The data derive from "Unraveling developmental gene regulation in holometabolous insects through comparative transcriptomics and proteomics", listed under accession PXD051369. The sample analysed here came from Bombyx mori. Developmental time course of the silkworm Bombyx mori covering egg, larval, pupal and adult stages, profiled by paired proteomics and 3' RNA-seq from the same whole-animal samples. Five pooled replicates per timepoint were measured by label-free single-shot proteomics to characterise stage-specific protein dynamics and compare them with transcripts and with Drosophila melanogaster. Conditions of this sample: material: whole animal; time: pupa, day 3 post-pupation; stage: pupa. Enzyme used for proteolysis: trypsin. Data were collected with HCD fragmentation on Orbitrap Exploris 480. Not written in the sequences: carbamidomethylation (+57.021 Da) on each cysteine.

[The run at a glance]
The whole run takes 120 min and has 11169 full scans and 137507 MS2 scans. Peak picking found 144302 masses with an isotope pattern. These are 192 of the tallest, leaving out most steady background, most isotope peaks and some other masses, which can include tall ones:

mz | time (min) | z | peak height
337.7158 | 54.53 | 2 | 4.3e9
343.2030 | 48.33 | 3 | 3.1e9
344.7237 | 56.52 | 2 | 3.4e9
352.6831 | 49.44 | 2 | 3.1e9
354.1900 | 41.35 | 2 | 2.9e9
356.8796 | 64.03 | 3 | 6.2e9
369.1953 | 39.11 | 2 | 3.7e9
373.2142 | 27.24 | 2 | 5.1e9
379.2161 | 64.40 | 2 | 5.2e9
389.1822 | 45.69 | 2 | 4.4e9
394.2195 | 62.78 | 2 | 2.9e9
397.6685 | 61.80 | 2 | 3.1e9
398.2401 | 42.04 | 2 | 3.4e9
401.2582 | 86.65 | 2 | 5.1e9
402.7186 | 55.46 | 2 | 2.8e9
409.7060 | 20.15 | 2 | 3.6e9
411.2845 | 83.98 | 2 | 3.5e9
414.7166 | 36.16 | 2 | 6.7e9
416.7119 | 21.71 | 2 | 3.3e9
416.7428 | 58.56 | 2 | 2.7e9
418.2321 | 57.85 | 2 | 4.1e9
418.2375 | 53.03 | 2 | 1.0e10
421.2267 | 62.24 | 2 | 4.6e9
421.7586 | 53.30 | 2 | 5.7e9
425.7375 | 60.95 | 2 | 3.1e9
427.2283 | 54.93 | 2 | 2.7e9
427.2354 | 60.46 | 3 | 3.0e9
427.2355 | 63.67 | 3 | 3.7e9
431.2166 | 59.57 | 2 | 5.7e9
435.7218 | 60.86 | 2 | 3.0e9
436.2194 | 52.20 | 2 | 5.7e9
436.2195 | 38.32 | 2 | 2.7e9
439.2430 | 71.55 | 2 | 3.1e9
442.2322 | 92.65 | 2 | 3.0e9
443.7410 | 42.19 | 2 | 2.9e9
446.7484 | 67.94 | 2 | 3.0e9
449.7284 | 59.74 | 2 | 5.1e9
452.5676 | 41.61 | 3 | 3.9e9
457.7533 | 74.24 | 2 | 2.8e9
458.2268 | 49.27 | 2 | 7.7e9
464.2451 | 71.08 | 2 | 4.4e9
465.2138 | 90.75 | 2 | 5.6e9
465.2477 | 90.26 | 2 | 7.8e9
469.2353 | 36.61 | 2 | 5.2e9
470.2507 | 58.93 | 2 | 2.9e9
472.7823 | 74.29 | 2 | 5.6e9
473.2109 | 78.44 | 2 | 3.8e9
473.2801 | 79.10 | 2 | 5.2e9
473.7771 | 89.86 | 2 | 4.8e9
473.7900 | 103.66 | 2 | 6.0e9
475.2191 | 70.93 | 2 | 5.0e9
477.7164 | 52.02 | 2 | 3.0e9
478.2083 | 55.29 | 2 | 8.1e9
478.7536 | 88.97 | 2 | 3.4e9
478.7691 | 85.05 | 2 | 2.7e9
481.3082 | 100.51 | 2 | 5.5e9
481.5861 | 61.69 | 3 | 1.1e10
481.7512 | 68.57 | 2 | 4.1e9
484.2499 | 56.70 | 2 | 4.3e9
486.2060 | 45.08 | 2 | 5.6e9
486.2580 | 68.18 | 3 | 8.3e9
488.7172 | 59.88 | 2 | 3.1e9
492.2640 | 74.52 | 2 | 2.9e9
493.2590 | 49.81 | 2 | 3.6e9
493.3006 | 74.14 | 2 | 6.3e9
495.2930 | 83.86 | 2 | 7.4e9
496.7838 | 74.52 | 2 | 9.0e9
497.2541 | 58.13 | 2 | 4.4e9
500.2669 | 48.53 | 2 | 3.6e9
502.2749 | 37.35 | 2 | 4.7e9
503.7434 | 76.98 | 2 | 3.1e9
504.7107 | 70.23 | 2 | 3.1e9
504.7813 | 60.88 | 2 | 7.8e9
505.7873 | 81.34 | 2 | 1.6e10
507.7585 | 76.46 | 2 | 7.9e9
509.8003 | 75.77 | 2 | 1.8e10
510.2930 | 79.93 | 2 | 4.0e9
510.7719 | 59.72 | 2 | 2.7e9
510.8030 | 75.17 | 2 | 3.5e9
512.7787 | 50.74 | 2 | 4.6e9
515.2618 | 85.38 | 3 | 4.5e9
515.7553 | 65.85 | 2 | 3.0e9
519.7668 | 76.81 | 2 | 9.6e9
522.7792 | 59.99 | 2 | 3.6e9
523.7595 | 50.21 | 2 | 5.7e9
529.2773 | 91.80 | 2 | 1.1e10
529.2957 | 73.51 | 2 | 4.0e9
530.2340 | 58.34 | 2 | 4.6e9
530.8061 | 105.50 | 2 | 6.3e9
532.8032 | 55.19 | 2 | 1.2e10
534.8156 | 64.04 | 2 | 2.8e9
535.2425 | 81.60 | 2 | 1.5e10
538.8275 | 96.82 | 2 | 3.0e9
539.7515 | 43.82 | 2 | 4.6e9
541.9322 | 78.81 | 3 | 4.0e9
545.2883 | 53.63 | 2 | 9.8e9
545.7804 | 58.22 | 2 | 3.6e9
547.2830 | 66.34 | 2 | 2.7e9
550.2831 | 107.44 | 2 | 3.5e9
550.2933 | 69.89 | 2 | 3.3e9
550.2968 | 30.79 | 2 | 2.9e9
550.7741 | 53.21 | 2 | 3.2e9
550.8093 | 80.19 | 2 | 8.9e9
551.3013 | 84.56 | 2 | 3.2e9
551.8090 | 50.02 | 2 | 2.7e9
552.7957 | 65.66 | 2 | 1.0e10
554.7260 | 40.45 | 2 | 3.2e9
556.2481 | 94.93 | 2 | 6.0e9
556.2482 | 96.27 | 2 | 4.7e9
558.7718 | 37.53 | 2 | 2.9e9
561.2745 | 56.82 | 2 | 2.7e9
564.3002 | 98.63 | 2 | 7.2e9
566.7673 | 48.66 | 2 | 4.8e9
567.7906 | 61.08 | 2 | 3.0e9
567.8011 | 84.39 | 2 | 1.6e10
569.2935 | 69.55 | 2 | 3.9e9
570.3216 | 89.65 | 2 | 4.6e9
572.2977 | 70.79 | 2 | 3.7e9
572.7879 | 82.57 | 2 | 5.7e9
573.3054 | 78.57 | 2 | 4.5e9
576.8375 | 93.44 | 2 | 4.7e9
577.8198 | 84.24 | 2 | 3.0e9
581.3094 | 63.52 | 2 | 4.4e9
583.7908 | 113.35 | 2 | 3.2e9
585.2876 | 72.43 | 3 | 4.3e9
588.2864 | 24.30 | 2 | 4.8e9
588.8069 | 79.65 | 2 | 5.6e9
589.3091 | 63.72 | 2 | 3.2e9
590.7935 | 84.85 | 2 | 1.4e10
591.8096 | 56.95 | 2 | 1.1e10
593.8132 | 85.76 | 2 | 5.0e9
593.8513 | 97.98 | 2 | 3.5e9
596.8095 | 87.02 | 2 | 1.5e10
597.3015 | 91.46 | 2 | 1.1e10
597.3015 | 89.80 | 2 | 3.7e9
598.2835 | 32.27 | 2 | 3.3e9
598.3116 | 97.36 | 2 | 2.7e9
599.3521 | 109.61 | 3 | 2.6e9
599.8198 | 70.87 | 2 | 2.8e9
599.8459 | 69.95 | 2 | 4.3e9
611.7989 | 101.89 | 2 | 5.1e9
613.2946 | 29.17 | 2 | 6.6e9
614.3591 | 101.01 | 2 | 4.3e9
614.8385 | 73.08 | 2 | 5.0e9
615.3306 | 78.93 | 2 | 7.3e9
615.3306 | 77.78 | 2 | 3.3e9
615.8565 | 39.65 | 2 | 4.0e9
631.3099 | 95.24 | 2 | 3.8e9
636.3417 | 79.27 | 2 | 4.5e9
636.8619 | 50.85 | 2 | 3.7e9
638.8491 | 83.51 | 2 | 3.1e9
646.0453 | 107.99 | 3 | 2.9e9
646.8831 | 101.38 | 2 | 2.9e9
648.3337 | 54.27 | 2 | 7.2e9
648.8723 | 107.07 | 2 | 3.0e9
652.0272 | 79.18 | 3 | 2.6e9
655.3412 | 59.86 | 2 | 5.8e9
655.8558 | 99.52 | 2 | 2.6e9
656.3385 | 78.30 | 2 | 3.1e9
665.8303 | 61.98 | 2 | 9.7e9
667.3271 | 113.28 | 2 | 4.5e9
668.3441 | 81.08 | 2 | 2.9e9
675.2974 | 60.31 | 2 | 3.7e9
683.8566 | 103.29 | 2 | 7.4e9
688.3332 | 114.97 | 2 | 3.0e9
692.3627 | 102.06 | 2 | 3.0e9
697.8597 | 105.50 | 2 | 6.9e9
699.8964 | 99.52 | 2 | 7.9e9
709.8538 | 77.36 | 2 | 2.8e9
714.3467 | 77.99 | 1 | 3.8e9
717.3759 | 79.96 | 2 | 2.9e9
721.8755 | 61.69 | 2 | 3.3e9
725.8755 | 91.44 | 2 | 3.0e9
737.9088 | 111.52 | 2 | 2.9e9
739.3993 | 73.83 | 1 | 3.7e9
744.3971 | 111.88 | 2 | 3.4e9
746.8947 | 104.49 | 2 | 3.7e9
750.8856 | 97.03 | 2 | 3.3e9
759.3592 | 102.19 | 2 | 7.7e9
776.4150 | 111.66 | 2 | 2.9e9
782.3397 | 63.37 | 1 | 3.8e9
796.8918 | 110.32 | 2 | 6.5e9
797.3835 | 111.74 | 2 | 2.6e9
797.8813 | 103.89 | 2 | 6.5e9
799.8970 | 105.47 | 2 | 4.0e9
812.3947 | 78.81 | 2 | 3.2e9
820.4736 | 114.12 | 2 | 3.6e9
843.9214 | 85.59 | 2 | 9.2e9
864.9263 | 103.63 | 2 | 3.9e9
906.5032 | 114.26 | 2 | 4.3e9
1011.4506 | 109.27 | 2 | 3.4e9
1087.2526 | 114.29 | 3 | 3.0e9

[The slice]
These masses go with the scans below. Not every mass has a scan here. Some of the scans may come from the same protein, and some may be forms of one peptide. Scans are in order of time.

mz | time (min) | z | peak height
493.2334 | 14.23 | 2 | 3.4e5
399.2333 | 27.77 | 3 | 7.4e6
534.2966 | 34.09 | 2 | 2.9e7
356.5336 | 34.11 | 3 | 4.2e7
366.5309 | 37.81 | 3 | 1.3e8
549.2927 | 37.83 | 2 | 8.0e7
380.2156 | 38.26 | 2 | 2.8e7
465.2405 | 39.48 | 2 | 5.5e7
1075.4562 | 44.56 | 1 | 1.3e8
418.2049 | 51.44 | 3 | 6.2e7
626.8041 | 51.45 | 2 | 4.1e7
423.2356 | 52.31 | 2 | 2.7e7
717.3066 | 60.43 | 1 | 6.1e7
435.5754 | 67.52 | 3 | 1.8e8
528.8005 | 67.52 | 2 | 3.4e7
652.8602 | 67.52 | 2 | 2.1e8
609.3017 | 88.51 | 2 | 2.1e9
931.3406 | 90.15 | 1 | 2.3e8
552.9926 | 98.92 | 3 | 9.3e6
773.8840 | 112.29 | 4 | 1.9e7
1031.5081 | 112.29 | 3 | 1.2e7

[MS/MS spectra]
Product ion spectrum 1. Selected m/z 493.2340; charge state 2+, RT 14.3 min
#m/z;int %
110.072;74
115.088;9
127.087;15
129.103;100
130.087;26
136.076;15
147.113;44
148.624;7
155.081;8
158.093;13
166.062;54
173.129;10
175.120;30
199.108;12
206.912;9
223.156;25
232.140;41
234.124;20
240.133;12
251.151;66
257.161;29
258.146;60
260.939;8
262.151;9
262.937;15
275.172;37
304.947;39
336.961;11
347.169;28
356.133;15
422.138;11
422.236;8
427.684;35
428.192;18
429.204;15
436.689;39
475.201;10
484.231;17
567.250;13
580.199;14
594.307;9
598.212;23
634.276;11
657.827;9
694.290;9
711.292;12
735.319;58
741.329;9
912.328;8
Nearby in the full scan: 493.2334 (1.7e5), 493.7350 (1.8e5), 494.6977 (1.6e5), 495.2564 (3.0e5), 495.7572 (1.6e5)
Assignments: y1 at 147.113 | y2 at 275.172 | y5 at 634.276 | y6 at 735.319 | y7(2+) at 436.689 | b2 at 251.151 | b6 at 711.292 | y1-18 at 129.103 | y1-17 at 130.087 | y2-18 at 257.161 | y2-17 at 258.146 | y7-18(2+) at 427.684 | a2 at 223.156 | precursor-18(2+) at 484.231 | Imm-H at 110.072
Top candidate: IHTEDDQK
Assignment confidence: 90%
Source protein: MD-2-related lipid-recognition protein 1 (732993, Q1HPS1)

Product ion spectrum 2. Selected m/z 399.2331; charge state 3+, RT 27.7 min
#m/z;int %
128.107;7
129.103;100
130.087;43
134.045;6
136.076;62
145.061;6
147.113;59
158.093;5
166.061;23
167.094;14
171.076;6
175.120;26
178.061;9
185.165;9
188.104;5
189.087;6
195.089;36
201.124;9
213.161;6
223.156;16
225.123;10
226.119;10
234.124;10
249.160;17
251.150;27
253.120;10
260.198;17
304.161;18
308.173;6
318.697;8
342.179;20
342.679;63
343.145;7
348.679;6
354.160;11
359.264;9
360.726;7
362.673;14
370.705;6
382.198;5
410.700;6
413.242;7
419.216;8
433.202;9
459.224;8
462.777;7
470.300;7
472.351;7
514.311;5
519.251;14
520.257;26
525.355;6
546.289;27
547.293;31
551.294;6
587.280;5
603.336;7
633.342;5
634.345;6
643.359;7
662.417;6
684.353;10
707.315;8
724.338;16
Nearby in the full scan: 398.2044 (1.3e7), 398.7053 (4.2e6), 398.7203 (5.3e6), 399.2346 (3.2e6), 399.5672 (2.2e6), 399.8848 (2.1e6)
Assignments: y1 at 147.113 | y2 at 260.198 | y3 at 359.264 | y4 at 472.351 | b4 at 459.224 | b5 at 587.280 | b6 at 724.338 | b6(2+) at 362.673 | b7(2+) at 419.216 | y1-18 at 129.103 | y1-17 at 130.087 | y6-17(2+) at 360.726 | b2-17 at 226.119 | b6-17 at 707.315 | b6-17(2+) at 354.160 | b7-17(2+) at 410.700
Top candidate: KNTDQHIVIK
Assignment confidence: 99%
Source protein: MD-2-related lipid-recognition protein 1 (732993, Q1HPS1)

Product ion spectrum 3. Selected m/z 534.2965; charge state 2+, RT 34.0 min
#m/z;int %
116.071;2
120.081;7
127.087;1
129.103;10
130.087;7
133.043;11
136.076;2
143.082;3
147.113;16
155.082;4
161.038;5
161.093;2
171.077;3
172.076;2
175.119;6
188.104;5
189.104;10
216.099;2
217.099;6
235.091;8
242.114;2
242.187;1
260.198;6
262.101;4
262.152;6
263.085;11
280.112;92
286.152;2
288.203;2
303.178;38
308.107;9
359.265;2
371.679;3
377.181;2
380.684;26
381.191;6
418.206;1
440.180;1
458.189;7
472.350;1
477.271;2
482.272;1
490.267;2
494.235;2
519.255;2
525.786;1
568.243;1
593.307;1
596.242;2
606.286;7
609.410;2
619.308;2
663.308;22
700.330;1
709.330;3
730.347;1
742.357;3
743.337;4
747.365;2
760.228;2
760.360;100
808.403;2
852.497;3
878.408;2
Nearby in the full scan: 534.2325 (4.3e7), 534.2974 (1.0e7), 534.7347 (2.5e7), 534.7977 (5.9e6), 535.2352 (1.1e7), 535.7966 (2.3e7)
Against scan 2, this peptide measures about 128.10 Da lighter. Shared peaks include that scan's y1, y2, y3 and y4. Moved by the same mass: that scan's b6 to 596.242 (b5 here).
Assignments: y1 at 147.113 | y2 at 260.198 | y3 at 359.265 | y4 at 472.350 | y5 at 609.410 | y7 at 852.497 | y8(2+) at 477.271 | b2 at 216.099 | b5 at 596.242 | b6 at 709.330 | b7 at 808.403 | y1-18 at 129.103 | y1-17 at 130.087 | y2-18 at 242.187 | a2 at 188.104 | precursor-17(2+) at 525.786
Top candidate: NTDQHIVIK
Assignment confidence: 90%
Source protein: MD-2-related lipid-recognition protein 1 (732993, Q1HPS1)
Likely interfering peptide: CFPGSTDQR, charge 2, m/z 534.23; its peaks: y1 at 175.119 | y2 at 303.178 | b2 at 308.107 | y3 at 418.206 | y4 at 519.255 | y5 at 606.286 | y6 at 663.308 | y7 at 760.360

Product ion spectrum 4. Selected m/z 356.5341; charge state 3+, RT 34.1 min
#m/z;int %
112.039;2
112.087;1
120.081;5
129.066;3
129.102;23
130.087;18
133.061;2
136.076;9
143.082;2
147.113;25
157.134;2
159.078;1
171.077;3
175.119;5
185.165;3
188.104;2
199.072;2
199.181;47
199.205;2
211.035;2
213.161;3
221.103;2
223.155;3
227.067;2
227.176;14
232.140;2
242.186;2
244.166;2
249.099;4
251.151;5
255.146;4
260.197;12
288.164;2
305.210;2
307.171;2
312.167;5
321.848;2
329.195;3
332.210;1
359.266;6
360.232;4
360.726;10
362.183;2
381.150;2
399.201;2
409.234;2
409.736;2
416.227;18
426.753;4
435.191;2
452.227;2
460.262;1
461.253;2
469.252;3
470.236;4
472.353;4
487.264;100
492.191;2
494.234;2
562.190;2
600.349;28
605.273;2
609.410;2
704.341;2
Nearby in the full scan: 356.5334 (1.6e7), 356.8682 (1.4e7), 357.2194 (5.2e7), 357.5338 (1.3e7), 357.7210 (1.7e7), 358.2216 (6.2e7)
Same neutral mass as scan 3, in a different charge state and at about the same time. The peaks in common include scan 3's y1, y2, y3, y4 and y5.
Assignments: y1 at 147.113 | y2 at 260.197 | y3 at 359.266 | y4 at 472.353 | y5 at 609.410 | y5(2+) at 305.210 | y7(2+) at 426.753 | y1-18 at 129.102 | y1-17 at 130.087 | y2-18 at 242.186 | y6-17(2+) at 360.726 | b2-17 at 199.072 | a2 at 188.104
Top candidate: NTDQHIVIK
Assignment confidence: 99%
Source protein: MD-2-related lipid-recognition protein 1 (732993, Q1HPS1)
Likely interfering peptide: LLASGPR, charge 2, m/z 357.22; its peaks: y1 at 175.119 | b2 at 227.176 | y3 at 329.195 | y4 at 416.227 | y5 at 487.264 | y6 at 600.349

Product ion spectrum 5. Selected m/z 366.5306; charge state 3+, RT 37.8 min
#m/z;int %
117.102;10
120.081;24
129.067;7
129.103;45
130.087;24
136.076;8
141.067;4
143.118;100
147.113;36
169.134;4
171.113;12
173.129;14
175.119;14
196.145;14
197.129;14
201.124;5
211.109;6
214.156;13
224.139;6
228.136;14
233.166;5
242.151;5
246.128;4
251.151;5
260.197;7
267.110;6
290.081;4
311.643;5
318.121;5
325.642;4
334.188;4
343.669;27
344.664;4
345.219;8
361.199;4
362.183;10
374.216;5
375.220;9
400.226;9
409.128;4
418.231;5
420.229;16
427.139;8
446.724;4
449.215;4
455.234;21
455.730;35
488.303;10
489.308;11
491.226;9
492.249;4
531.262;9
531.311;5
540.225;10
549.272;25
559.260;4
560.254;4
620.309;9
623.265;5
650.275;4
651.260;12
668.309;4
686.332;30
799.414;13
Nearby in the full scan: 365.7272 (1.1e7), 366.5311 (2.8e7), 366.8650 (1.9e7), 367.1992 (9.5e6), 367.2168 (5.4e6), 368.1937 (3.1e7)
Assignments: y1 at 147.113 | y2 at 260.197 | y3 at 420.229 | y4 at 549.272 | y5 at 686.332 | y5(2+) at 343.669 | y6 at 799.414 | b2 at 171.113 | y1-18 at 129.103 | y1-17 at 130.087 | y4-18 at 531.262 | y7-18(2+) at 455.234 | y7-17(2+) at 455.730 | a2 at 143.118 | int. QL-28 at 214.156 | int. VQ at 228.136 | int. QL at 242.151 | int. LH at 251.151 | int. HE at 267.110 | int. EC at 290.081 | int. HEC-18 at 409.128 | int. HEC at 427.139 | int. LHEC at 540.225
Top candidate: AVQLHECIK
Assignment confidence: 99%
Source protein: MD-2-related lipid-recognition protein 1 (732993, Q1HPS1)

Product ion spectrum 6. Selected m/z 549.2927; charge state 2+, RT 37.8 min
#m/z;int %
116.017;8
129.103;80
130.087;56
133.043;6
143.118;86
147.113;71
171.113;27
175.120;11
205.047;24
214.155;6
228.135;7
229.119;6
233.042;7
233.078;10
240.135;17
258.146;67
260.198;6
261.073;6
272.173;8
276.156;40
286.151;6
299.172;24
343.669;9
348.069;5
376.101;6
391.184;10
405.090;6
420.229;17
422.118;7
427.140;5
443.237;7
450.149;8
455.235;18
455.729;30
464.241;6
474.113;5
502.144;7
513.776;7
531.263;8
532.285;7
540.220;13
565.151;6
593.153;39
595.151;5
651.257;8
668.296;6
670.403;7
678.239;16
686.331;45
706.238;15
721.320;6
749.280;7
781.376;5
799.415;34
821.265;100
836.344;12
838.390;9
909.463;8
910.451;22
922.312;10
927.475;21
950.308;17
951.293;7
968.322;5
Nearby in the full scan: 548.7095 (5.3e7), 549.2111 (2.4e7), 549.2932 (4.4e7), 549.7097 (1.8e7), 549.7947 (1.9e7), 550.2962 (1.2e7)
Same neutral mass as scan 5, in a different charge state and at about the same time. Recurring here: scan 5's b2, y1, y2, y3, y5, y5(2+) and y6.
Assignments: y1 at 147.113 | y2 at 260.198 | y3 at 420.229 | y5 at 686.331 | y5(2+) at 343.669 | y6 at 799.415 | y7 at 927.475 | y7(2+) at 464.241 | y8(2+) at 513.776 | b2 at 171.113 | b3 at 299.172 | b7 at 838.390 | y1-18 at 129.103 | y1-17 at 130.087 | y4-18 at 531.263 | y7-18 at 909.463 | y7-17 at 910.451 | y7-18(2+) at 455.235 | y7-17(2+) at 455.729 | b5-17 at 532.285 | a2 at 143.118 | int. VQ at 228.135 | int. HEC at 427.140 | Imm-C(cam) at 133.043
Top candidate: AVQLHECIK
Assignment confidence: 99%
Source protein: MD-2-related lipid-recognition protein 1 (732993, Q1HPS1)

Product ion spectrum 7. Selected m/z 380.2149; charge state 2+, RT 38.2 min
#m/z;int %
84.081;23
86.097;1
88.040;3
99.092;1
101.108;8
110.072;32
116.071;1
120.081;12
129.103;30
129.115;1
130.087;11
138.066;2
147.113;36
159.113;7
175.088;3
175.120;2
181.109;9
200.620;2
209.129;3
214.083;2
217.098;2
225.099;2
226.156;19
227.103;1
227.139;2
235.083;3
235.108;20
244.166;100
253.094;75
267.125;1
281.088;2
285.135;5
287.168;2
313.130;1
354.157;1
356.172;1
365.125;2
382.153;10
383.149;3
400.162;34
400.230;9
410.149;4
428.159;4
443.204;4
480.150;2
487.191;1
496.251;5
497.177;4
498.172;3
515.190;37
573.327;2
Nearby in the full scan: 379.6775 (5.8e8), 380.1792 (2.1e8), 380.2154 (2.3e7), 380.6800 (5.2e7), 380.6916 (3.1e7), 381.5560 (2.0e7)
Assignments: no ion series assigned
Top candidate: unknown

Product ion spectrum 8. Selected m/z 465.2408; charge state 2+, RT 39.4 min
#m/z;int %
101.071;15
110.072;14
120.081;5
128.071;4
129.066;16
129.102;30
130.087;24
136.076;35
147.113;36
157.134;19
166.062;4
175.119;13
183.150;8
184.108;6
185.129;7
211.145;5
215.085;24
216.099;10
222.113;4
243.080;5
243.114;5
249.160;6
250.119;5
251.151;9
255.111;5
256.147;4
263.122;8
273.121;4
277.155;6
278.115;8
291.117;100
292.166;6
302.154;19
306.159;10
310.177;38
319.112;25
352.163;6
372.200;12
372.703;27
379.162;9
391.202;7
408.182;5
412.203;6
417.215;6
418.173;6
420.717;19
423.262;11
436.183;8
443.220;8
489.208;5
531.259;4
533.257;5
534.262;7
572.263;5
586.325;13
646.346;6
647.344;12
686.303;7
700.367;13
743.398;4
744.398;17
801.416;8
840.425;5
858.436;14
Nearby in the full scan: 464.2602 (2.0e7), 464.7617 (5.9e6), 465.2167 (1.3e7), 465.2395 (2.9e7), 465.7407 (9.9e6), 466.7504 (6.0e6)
Assignments: y1 at 147.113 | y2 at 310.177 | y3 at 423.262 | y4 at 586.325 | y5 at 700.367 | y6 at 801.416 | y7 at 858.436 | b2 at 129.066 | y1-18 at 129.102 | y1-17 at 130.087 | y2-18 at 292.166 | y7-18 at 840.425 | y7-18(2+) at 420.717 | b5-18 at 489.208 | a2 at 101.071 | int. GTN-18 at 255.111 | int. GTN at 273.121 | int. TNY at 379.162 | int. NYI at 391.202 | int. GTNY at 436.183 | Imm-Y at 136.076
Top candidate: AGTNYIYK
Assignment confidence: 99%
Source protein: MD-2-related lipid-recognition protein 1 (732993, Q1HPS1)

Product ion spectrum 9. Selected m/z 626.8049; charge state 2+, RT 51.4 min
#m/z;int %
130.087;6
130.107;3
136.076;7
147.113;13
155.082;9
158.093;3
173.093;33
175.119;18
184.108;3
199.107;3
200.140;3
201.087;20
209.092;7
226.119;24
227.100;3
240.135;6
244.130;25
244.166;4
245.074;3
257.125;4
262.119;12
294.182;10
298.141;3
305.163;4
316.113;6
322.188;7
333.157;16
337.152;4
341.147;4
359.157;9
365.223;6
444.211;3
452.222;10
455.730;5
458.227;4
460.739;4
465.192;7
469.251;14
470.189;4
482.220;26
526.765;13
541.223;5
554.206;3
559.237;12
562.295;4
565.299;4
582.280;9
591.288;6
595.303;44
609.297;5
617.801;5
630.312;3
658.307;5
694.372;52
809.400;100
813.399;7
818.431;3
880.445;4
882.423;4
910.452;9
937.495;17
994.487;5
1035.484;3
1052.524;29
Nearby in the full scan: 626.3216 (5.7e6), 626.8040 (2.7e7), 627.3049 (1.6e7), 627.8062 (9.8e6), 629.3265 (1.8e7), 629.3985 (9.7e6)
Assignments: y1 at 175.119 | y2 at 322.188 | y3 at 482.220 | y4 at 595.303 | y5 at 694.372 | y6 at 809.400 | y7 at 937.495 | y7(2+) at 469.251 | y8 at 1052.524 | y8(2+) at 526.765 | y9(2+) at 591.288 | b2 at 201.087 | b3 at 316.113 | b4 at 444.211 | b5 at 559.237 | b6 at 658.307 | y1-17 at 158.093 | y2-17 at 305.163 | y3-17 at 465.192 | y7-17(2+) at 460.739 | y9-18(2+) at 582.280 | b5-18 at 541.223 | a2 at 173.093 | a6 at 630.312 | precursor-18(2+) at 617.801 | int. DK at 244.130 | int. DKD at 359.157 | int. DKDV at 458.227
Top candidate: AEDKDVICFR
Assignment confidence: 99%
Source protein: MD-2-related lipid-recognition protein 1 (732993, Q1HPS1)

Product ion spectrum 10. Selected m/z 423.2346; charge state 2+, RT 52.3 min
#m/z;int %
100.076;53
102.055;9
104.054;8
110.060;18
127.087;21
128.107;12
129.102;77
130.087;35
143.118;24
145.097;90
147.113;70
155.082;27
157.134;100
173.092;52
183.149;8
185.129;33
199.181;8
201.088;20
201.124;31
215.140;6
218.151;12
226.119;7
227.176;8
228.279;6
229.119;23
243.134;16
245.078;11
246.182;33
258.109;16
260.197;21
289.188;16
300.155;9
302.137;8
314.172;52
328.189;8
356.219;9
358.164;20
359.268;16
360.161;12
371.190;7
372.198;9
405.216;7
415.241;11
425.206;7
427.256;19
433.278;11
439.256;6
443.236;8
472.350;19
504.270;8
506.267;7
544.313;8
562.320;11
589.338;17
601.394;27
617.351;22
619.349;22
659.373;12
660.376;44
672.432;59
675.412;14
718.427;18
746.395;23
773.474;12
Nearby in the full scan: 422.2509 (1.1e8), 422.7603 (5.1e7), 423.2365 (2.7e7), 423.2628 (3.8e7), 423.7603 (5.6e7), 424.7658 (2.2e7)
Assignments: y1 at 147.113 | y2 at 260.197 | y4 at 504.270 | y5 at 617.351 | y6 at 746.395 | b2 at 229.119 | y1-18 at 129.102 | y1-17 at 130.087 | a2 at 201.124 | Imm-E at 102.055
Top candidate: VELDEIK
Assignment confidence: 80%

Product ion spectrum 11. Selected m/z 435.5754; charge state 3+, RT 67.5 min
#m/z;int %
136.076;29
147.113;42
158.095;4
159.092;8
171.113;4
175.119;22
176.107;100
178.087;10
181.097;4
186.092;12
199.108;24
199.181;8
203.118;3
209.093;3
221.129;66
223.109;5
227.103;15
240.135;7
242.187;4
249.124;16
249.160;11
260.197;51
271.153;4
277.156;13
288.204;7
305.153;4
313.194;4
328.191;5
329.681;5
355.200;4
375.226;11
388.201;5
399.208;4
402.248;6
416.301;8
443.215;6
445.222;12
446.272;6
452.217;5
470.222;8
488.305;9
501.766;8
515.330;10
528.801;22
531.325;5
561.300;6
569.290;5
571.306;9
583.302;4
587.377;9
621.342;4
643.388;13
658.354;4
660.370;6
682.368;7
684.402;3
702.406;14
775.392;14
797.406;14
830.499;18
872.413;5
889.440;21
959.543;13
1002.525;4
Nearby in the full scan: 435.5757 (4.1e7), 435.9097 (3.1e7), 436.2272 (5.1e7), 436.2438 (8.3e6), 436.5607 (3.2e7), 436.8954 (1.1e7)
Assignments: y1 at 147.113 | y2 at 260.197 | y3 at 375.226 | y4 at 488.305 | y5 at 587.377 | y6 at 702.406 | y7 at 830.499 | y8 at 959.543 | y9(2+) at 528.801 | b2 at 249.124 | y2-18 at 242.187 | a2 at 221.129 | int. PEK at 355.200 | int. DVLD at 443.215 | int. PEKD at 470.222
Top candidate: FTPEKDVLDLK
Assignment confidence: 99%
Source protein: MD-2-related lipid-recognition protein 1 (732993, Q1HPS1)

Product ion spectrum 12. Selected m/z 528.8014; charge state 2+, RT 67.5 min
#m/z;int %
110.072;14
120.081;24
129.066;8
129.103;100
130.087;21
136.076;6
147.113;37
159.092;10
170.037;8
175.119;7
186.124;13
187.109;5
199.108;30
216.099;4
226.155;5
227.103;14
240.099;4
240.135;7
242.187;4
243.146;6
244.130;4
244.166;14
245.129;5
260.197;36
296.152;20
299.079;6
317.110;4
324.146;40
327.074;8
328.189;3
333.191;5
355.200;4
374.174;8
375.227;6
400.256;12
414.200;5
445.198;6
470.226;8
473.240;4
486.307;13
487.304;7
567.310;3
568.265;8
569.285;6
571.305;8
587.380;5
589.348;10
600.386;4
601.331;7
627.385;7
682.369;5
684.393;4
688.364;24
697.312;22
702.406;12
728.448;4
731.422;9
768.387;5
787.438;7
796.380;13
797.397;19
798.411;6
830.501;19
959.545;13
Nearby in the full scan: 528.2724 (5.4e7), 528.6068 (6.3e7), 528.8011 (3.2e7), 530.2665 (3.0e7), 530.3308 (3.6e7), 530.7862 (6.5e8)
Against scan 11, the neutral mass is about 248.12 Da lighter. The two peak together, so the shorter may have broken off the longer in the ion source. Recurring here: that scan's y1, y2, y3, y5, y6, y7 and y8.
Assignments: y1 at 147.113 | y2 at 260.197 | y3 at 375.227 | y5 at 587.380 | y6 at 702.406 | y7 at 830.501 | y8 at 959.545 | b2 at 227.103 | b3 at 355.200 | b4 at 470.226 | y1-18 at 129.103 | y1-17 at 130.087 | y2-18 at 242.187 | y6-18 at 684.393 | a2 at 199.108 | int. DVL at 328.189
Top candidate: PEKDVLDLK
Assignment confidence: 99%
Source protein: MD-2-related lipid-recognition protein 1 (732993, Q1HPS1)

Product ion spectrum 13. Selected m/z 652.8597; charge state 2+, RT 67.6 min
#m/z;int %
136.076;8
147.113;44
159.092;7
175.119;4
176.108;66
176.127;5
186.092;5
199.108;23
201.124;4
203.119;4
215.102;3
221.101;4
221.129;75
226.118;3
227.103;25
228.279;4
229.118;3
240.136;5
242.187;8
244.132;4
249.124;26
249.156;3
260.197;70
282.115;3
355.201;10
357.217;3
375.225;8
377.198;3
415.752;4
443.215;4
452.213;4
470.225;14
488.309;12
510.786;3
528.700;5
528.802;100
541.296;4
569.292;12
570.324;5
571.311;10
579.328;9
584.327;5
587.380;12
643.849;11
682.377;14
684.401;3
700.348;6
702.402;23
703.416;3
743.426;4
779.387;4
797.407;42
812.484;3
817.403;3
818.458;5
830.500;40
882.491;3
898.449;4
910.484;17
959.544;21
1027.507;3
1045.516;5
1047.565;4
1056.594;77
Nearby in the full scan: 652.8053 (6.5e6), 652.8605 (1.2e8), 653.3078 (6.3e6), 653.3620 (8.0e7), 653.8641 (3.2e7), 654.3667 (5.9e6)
The same neutral mass as scan 11, in a different charge state and at about the same time. Recurring here: scan 11's y2, y3, y4, y5, y6, y7, y8 and y9(2+).
Assignments: y1 at 147.113 | y2 at 260.197 | y3 at 375.225 | y4 at 488.309 | y5 at 587.380 | y6 at 702.402 | y7 at 830.500 | y7(2+) at 415.752 | y8 at 959.544 | y9 at 1056.594 | y9(2+) at 528.802 | y10(2+) at 579.328 | b2 at 249.124 | b7 at 817.403 | b9 at 1045.516 | y2-18 at 242.187 | y3-18 at 357.217 | y6-18 at 684.401 | y7-18 at 812.484 | y10-18(2+) at 570.324 | b9-18 at 1027.507 | a2 at 221.129 | precursor-18(2+) at 643.849 | int. TP at 199.108 | int. LD-28 at 201.124 | int. DV at 215.102 | int. PE at 227.103 | int. LD at 229.118 | int. KD at 244.132 | int. PEK at 355.201 | int. DVLD at 443.215 | int. PEKD at 470.225 | int. PEKDV at 569.292 | int. PEKDVL at 682.377
Top candidate: FTPEKDVLDLK
Assignment confidence: 99%
Source protein: MD-2-related lipid-recognition protein 1 (732993, Q1HPS1)

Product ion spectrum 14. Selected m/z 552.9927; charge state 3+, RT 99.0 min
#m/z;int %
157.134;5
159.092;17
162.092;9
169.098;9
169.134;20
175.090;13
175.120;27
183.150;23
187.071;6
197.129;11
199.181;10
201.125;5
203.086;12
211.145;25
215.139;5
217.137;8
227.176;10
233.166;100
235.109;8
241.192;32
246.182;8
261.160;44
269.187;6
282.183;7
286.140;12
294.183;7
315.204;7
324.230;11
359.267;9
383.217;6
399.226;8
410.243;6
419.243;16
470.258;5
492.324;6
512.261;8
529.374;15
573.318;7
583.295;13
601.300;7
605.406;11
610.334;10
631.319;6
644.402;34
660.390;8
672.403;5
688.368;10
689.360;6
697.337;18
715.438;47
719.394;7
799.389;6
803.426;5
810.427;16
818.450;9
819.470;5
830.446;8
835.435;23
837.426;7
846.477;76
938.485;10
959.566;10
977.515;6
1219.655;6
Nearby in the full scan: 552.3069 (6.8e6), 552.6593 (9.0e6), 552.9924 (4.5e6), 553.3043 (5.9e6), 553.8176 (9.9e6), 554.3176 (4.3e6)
Assignments: y1 at 175.120 | y3 at 383.217 | y4 at 512.261 | y5 at 583.295 | y6 at 697.337 | y7 at 810.427 | y8 at 938.485 | y11 at 1219.655 | y11(2+) at 610.334 | b2 at 211.145 | b3 at 324.230 | b6 at 605.406 | a2 at 183.150 | int. LPA at 282.183 | int. PALQ at 410.243 | int. PILPA at 492.324
Top candidate: IPILPALQLNAEAHR via the M+1 peak
Assignment confidence: 99%
Source protein: RB1-inducible coiled-coil protein 1 (A0A8R1WLV0)

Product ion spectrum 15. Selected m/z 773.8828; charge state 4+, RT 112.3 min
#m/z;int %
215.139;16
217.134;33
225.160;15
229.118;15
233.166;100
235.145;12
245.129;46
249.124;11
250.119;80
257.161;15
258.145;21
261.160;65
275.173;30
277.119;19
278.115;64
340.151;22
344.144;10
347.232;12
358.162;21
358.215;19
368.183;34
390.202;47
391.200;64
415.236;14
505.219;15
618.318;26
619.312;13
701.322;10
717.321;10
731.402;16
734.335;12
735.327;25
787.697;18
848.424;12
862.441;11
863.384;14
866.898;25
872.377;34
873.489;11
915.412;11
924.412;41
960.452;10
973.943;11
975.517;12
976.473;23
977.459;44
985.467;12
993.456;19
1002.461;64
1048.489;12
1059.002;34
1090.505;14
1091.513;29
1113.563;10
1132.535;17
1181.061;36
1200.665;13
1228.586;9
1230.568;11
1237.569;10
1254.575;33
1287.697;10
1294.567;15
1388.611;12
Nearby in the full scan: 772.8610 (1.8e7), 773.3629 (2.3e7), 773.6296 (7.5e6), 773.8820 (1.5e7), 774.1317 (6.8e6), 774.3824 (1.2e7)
Assignments: y2 at 275.173 | y4 at 505.219 | y6 at 735.327 | y7 at 872.377 | y8 at 985.467 | y9 at 1113.563 | y10 at 1228.586 | y11 at 1388.611 | y15(2+) at 866.898 | y16(2+) at 924.412 | y17(2+) at 973.943 | y18(2+) at 1002.461 | y19(2+) at 1059.002 | y20(2+) at 1132.535 | y21(2+) at 1181.061 | y21(3+) at 787.697 | b2 at 261.160 | b3 at 390.202 | b5 at 618.318 | b6 at 731.402 | b8 at 975.517 | y2-18 at 257.161 | y2-17 at 258.145 | y6-18 at 717.321 | y16-18(2+) at 915.412 | y18-18(2+) at 993.456 | a2 at 233.166 | int. PF-28 at 217.134 | int. ID at 229.118 | int. PF at 245.129 | int. FE-28 at 249.124 | int. FE at 277.119 | int. EID-18 at 340.151 | int. EID at 358.162 | int. LPF at 358.215 | int. PFIG at 415.236
Top candidate: LFEIDLPFIGVDGTSVCDKIHTEDDQK via the M+1 peak
Assignment confidence: 99%
Source protein: MD-2-related lipid-recognition protein 1 (732993, Q1HPS1)

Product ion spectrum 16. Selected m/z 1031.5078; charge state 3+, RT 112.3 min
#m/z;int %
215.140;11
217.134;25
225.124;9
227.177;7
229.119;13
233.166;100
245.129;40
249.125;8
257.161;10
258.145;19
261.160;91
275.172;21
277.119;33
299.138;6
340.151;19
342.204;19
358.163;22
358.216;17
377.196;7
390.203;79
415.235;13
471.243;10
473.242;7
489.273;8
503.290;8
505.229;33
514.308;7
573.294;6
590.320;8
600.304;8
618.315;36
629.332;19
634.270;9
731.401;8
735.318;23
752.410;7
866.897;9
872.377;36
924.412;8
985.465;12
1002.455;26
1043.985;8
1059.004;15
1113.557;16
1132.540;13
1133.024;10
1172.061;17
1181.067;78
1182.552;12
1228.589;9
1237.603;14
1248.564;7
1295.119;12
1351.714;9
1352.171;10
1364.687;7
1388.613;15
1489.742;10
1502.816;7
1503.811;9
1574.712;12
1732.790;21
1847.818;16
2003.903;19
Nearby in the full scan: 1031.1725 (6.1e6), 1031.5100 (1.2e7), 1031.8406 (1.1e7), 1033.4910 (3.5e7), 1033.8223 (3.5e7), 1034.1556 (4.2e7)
Assignments: y2 at 275.172 | y4 at 505.229 | y5 at 634.270 | y6 at 735.318 | y7 at 872.377 | y8 at 985.465 | y9 at 1113.557 | y10 at 1228.589 | y11 at 1388.613 | y13 at 1574.712 | y15 at 1732.790 | y15(2+) at 866.897 | y16 at 1847.818 | y16(2+) at 924.412 | y18 at 2003.903 | y18(2+) at 1002.455 | y19(2+) at 1059.004 | y20(2+) at 1132.540 | y21(2+) at 1181.067 | y22(2+) at 1237.603 | y23(2+) at 1295.119 | b2 at 261.160 | b3 at 390.203 | b4 at 503.290 | b5 at 618.315 | b6 at 731.401 | y2-18 at 257.161 | y2-17 at 258.145 | y21-18(2+) at 1172.061 | b5-18 at 600.304 | a2 at 233.166 | a5 at 590.320 | int. PF-28 at 217.134 | int. ID at 229.119 | int. PF at 245.129 | int. FE-28 at 249.125 | int. FE at 277.119 | int. EID-18 at 340.151 | int. IDL at 342.204 | int. EID at 358.163 | int. LPF at 358.216 | int. PFIG at 415.235 | int. DLPF at 473.242 | int. PFIGV at 514.308 | int. PFIGVD at 629.332
Top candidate: LFEIDLPFIGVDGTSVCDKIHTEDDQK via the M+1 peak
Assignment confidence: 99%
Source protein: MD-2-related lipid-recognition protein 1 (732993, Q1HPS1)

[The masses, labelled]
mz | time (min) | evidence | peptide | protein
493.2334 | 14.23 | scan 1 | IHTEDDQK | MD-2-related lipid-recognition protein 1 (Q1HPS1)
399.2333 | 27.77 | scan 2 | KNTDQHIVIK | MD-2-related lipid-recognition protein 1 (Q1HPS1)
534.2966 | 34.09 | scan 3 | NTDQHIVIK | MD-2-related lipid-recognition protein 1 (Q1HPS1)
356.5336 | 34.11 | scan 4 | NTDQHIVIK | MD-2-related lipid-recognition protein 1 (Q1HPS1)
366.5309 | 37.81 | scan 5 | AVQLHECIK | MD-2-related lipid-recognition protein 1 (Q1HPS1)
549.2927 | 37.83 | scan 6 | AVQLHECIK | MD-2-related lipid-recognition protein 1 (Q1HPS1)
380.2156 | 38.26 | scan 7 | unknown | -
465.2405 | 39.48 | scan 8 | AGTNYIYK | MD-2-related lipid-recognition protein 1 (Q1HPS1)
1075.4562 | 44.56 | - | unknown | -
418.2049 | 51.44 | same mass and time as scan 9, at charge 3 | AEDKDVICFR | MD-2-related lipid-recognition protein 1 (Q1HPS1)
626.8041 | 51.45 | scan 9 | AEDKDVICFR | MD-2-related lipid-recognition protein 1 (Q1HPS1)
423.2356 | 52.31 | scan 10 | VELDEIK (uncertain) | -
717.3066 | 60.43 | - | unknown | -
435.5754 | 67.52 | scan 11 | FTPEKDVLDLK | MD-2-related lipid-recognition protein 1 (Q1HPS1)
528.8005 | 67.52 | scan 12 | PEKDVLDLK | MD-2-related lipid-recognition protein 1 (Q1HPS1)
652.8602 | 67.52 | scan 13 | FTPEKDVLDLK | MD-2-related lipid-recognition protein 1 (Q1HPS1)
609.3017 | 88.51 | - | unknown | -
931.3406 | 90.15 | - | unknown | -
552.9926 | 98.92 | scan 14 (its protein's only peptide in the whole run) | IPILPALQLNAEAHR via the M+1 peak | RB1-inducible coiled-coil protein 1 (A0A8R1WLV0) (rests on one peptide)
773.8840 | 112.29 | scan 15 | LFEIDLPFIGVDGTSVCDKIHTEDDQK via the M+1 peak | MD-2-related lipid-recognition protein 1 (Q1HPS1)
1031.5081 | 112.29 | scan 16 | LFEIDLPFIGVDGTSVCDKIHTEDDQK via the M+1 peak | MD-2-related lipid-recognition protein 1 (Q1HPS1)

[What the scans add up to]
- Scans 1, 2, 3, 4, 5, 6, 8, 9, 11, 12, 13, 15 and 16: 9 peptides of MD-2-related lipid-recognition protein 1 (732993, Q1HPS1). These scans cover residues 35-43, 50-70, 77-103, 110-117 and 139-148 of its 154 residues.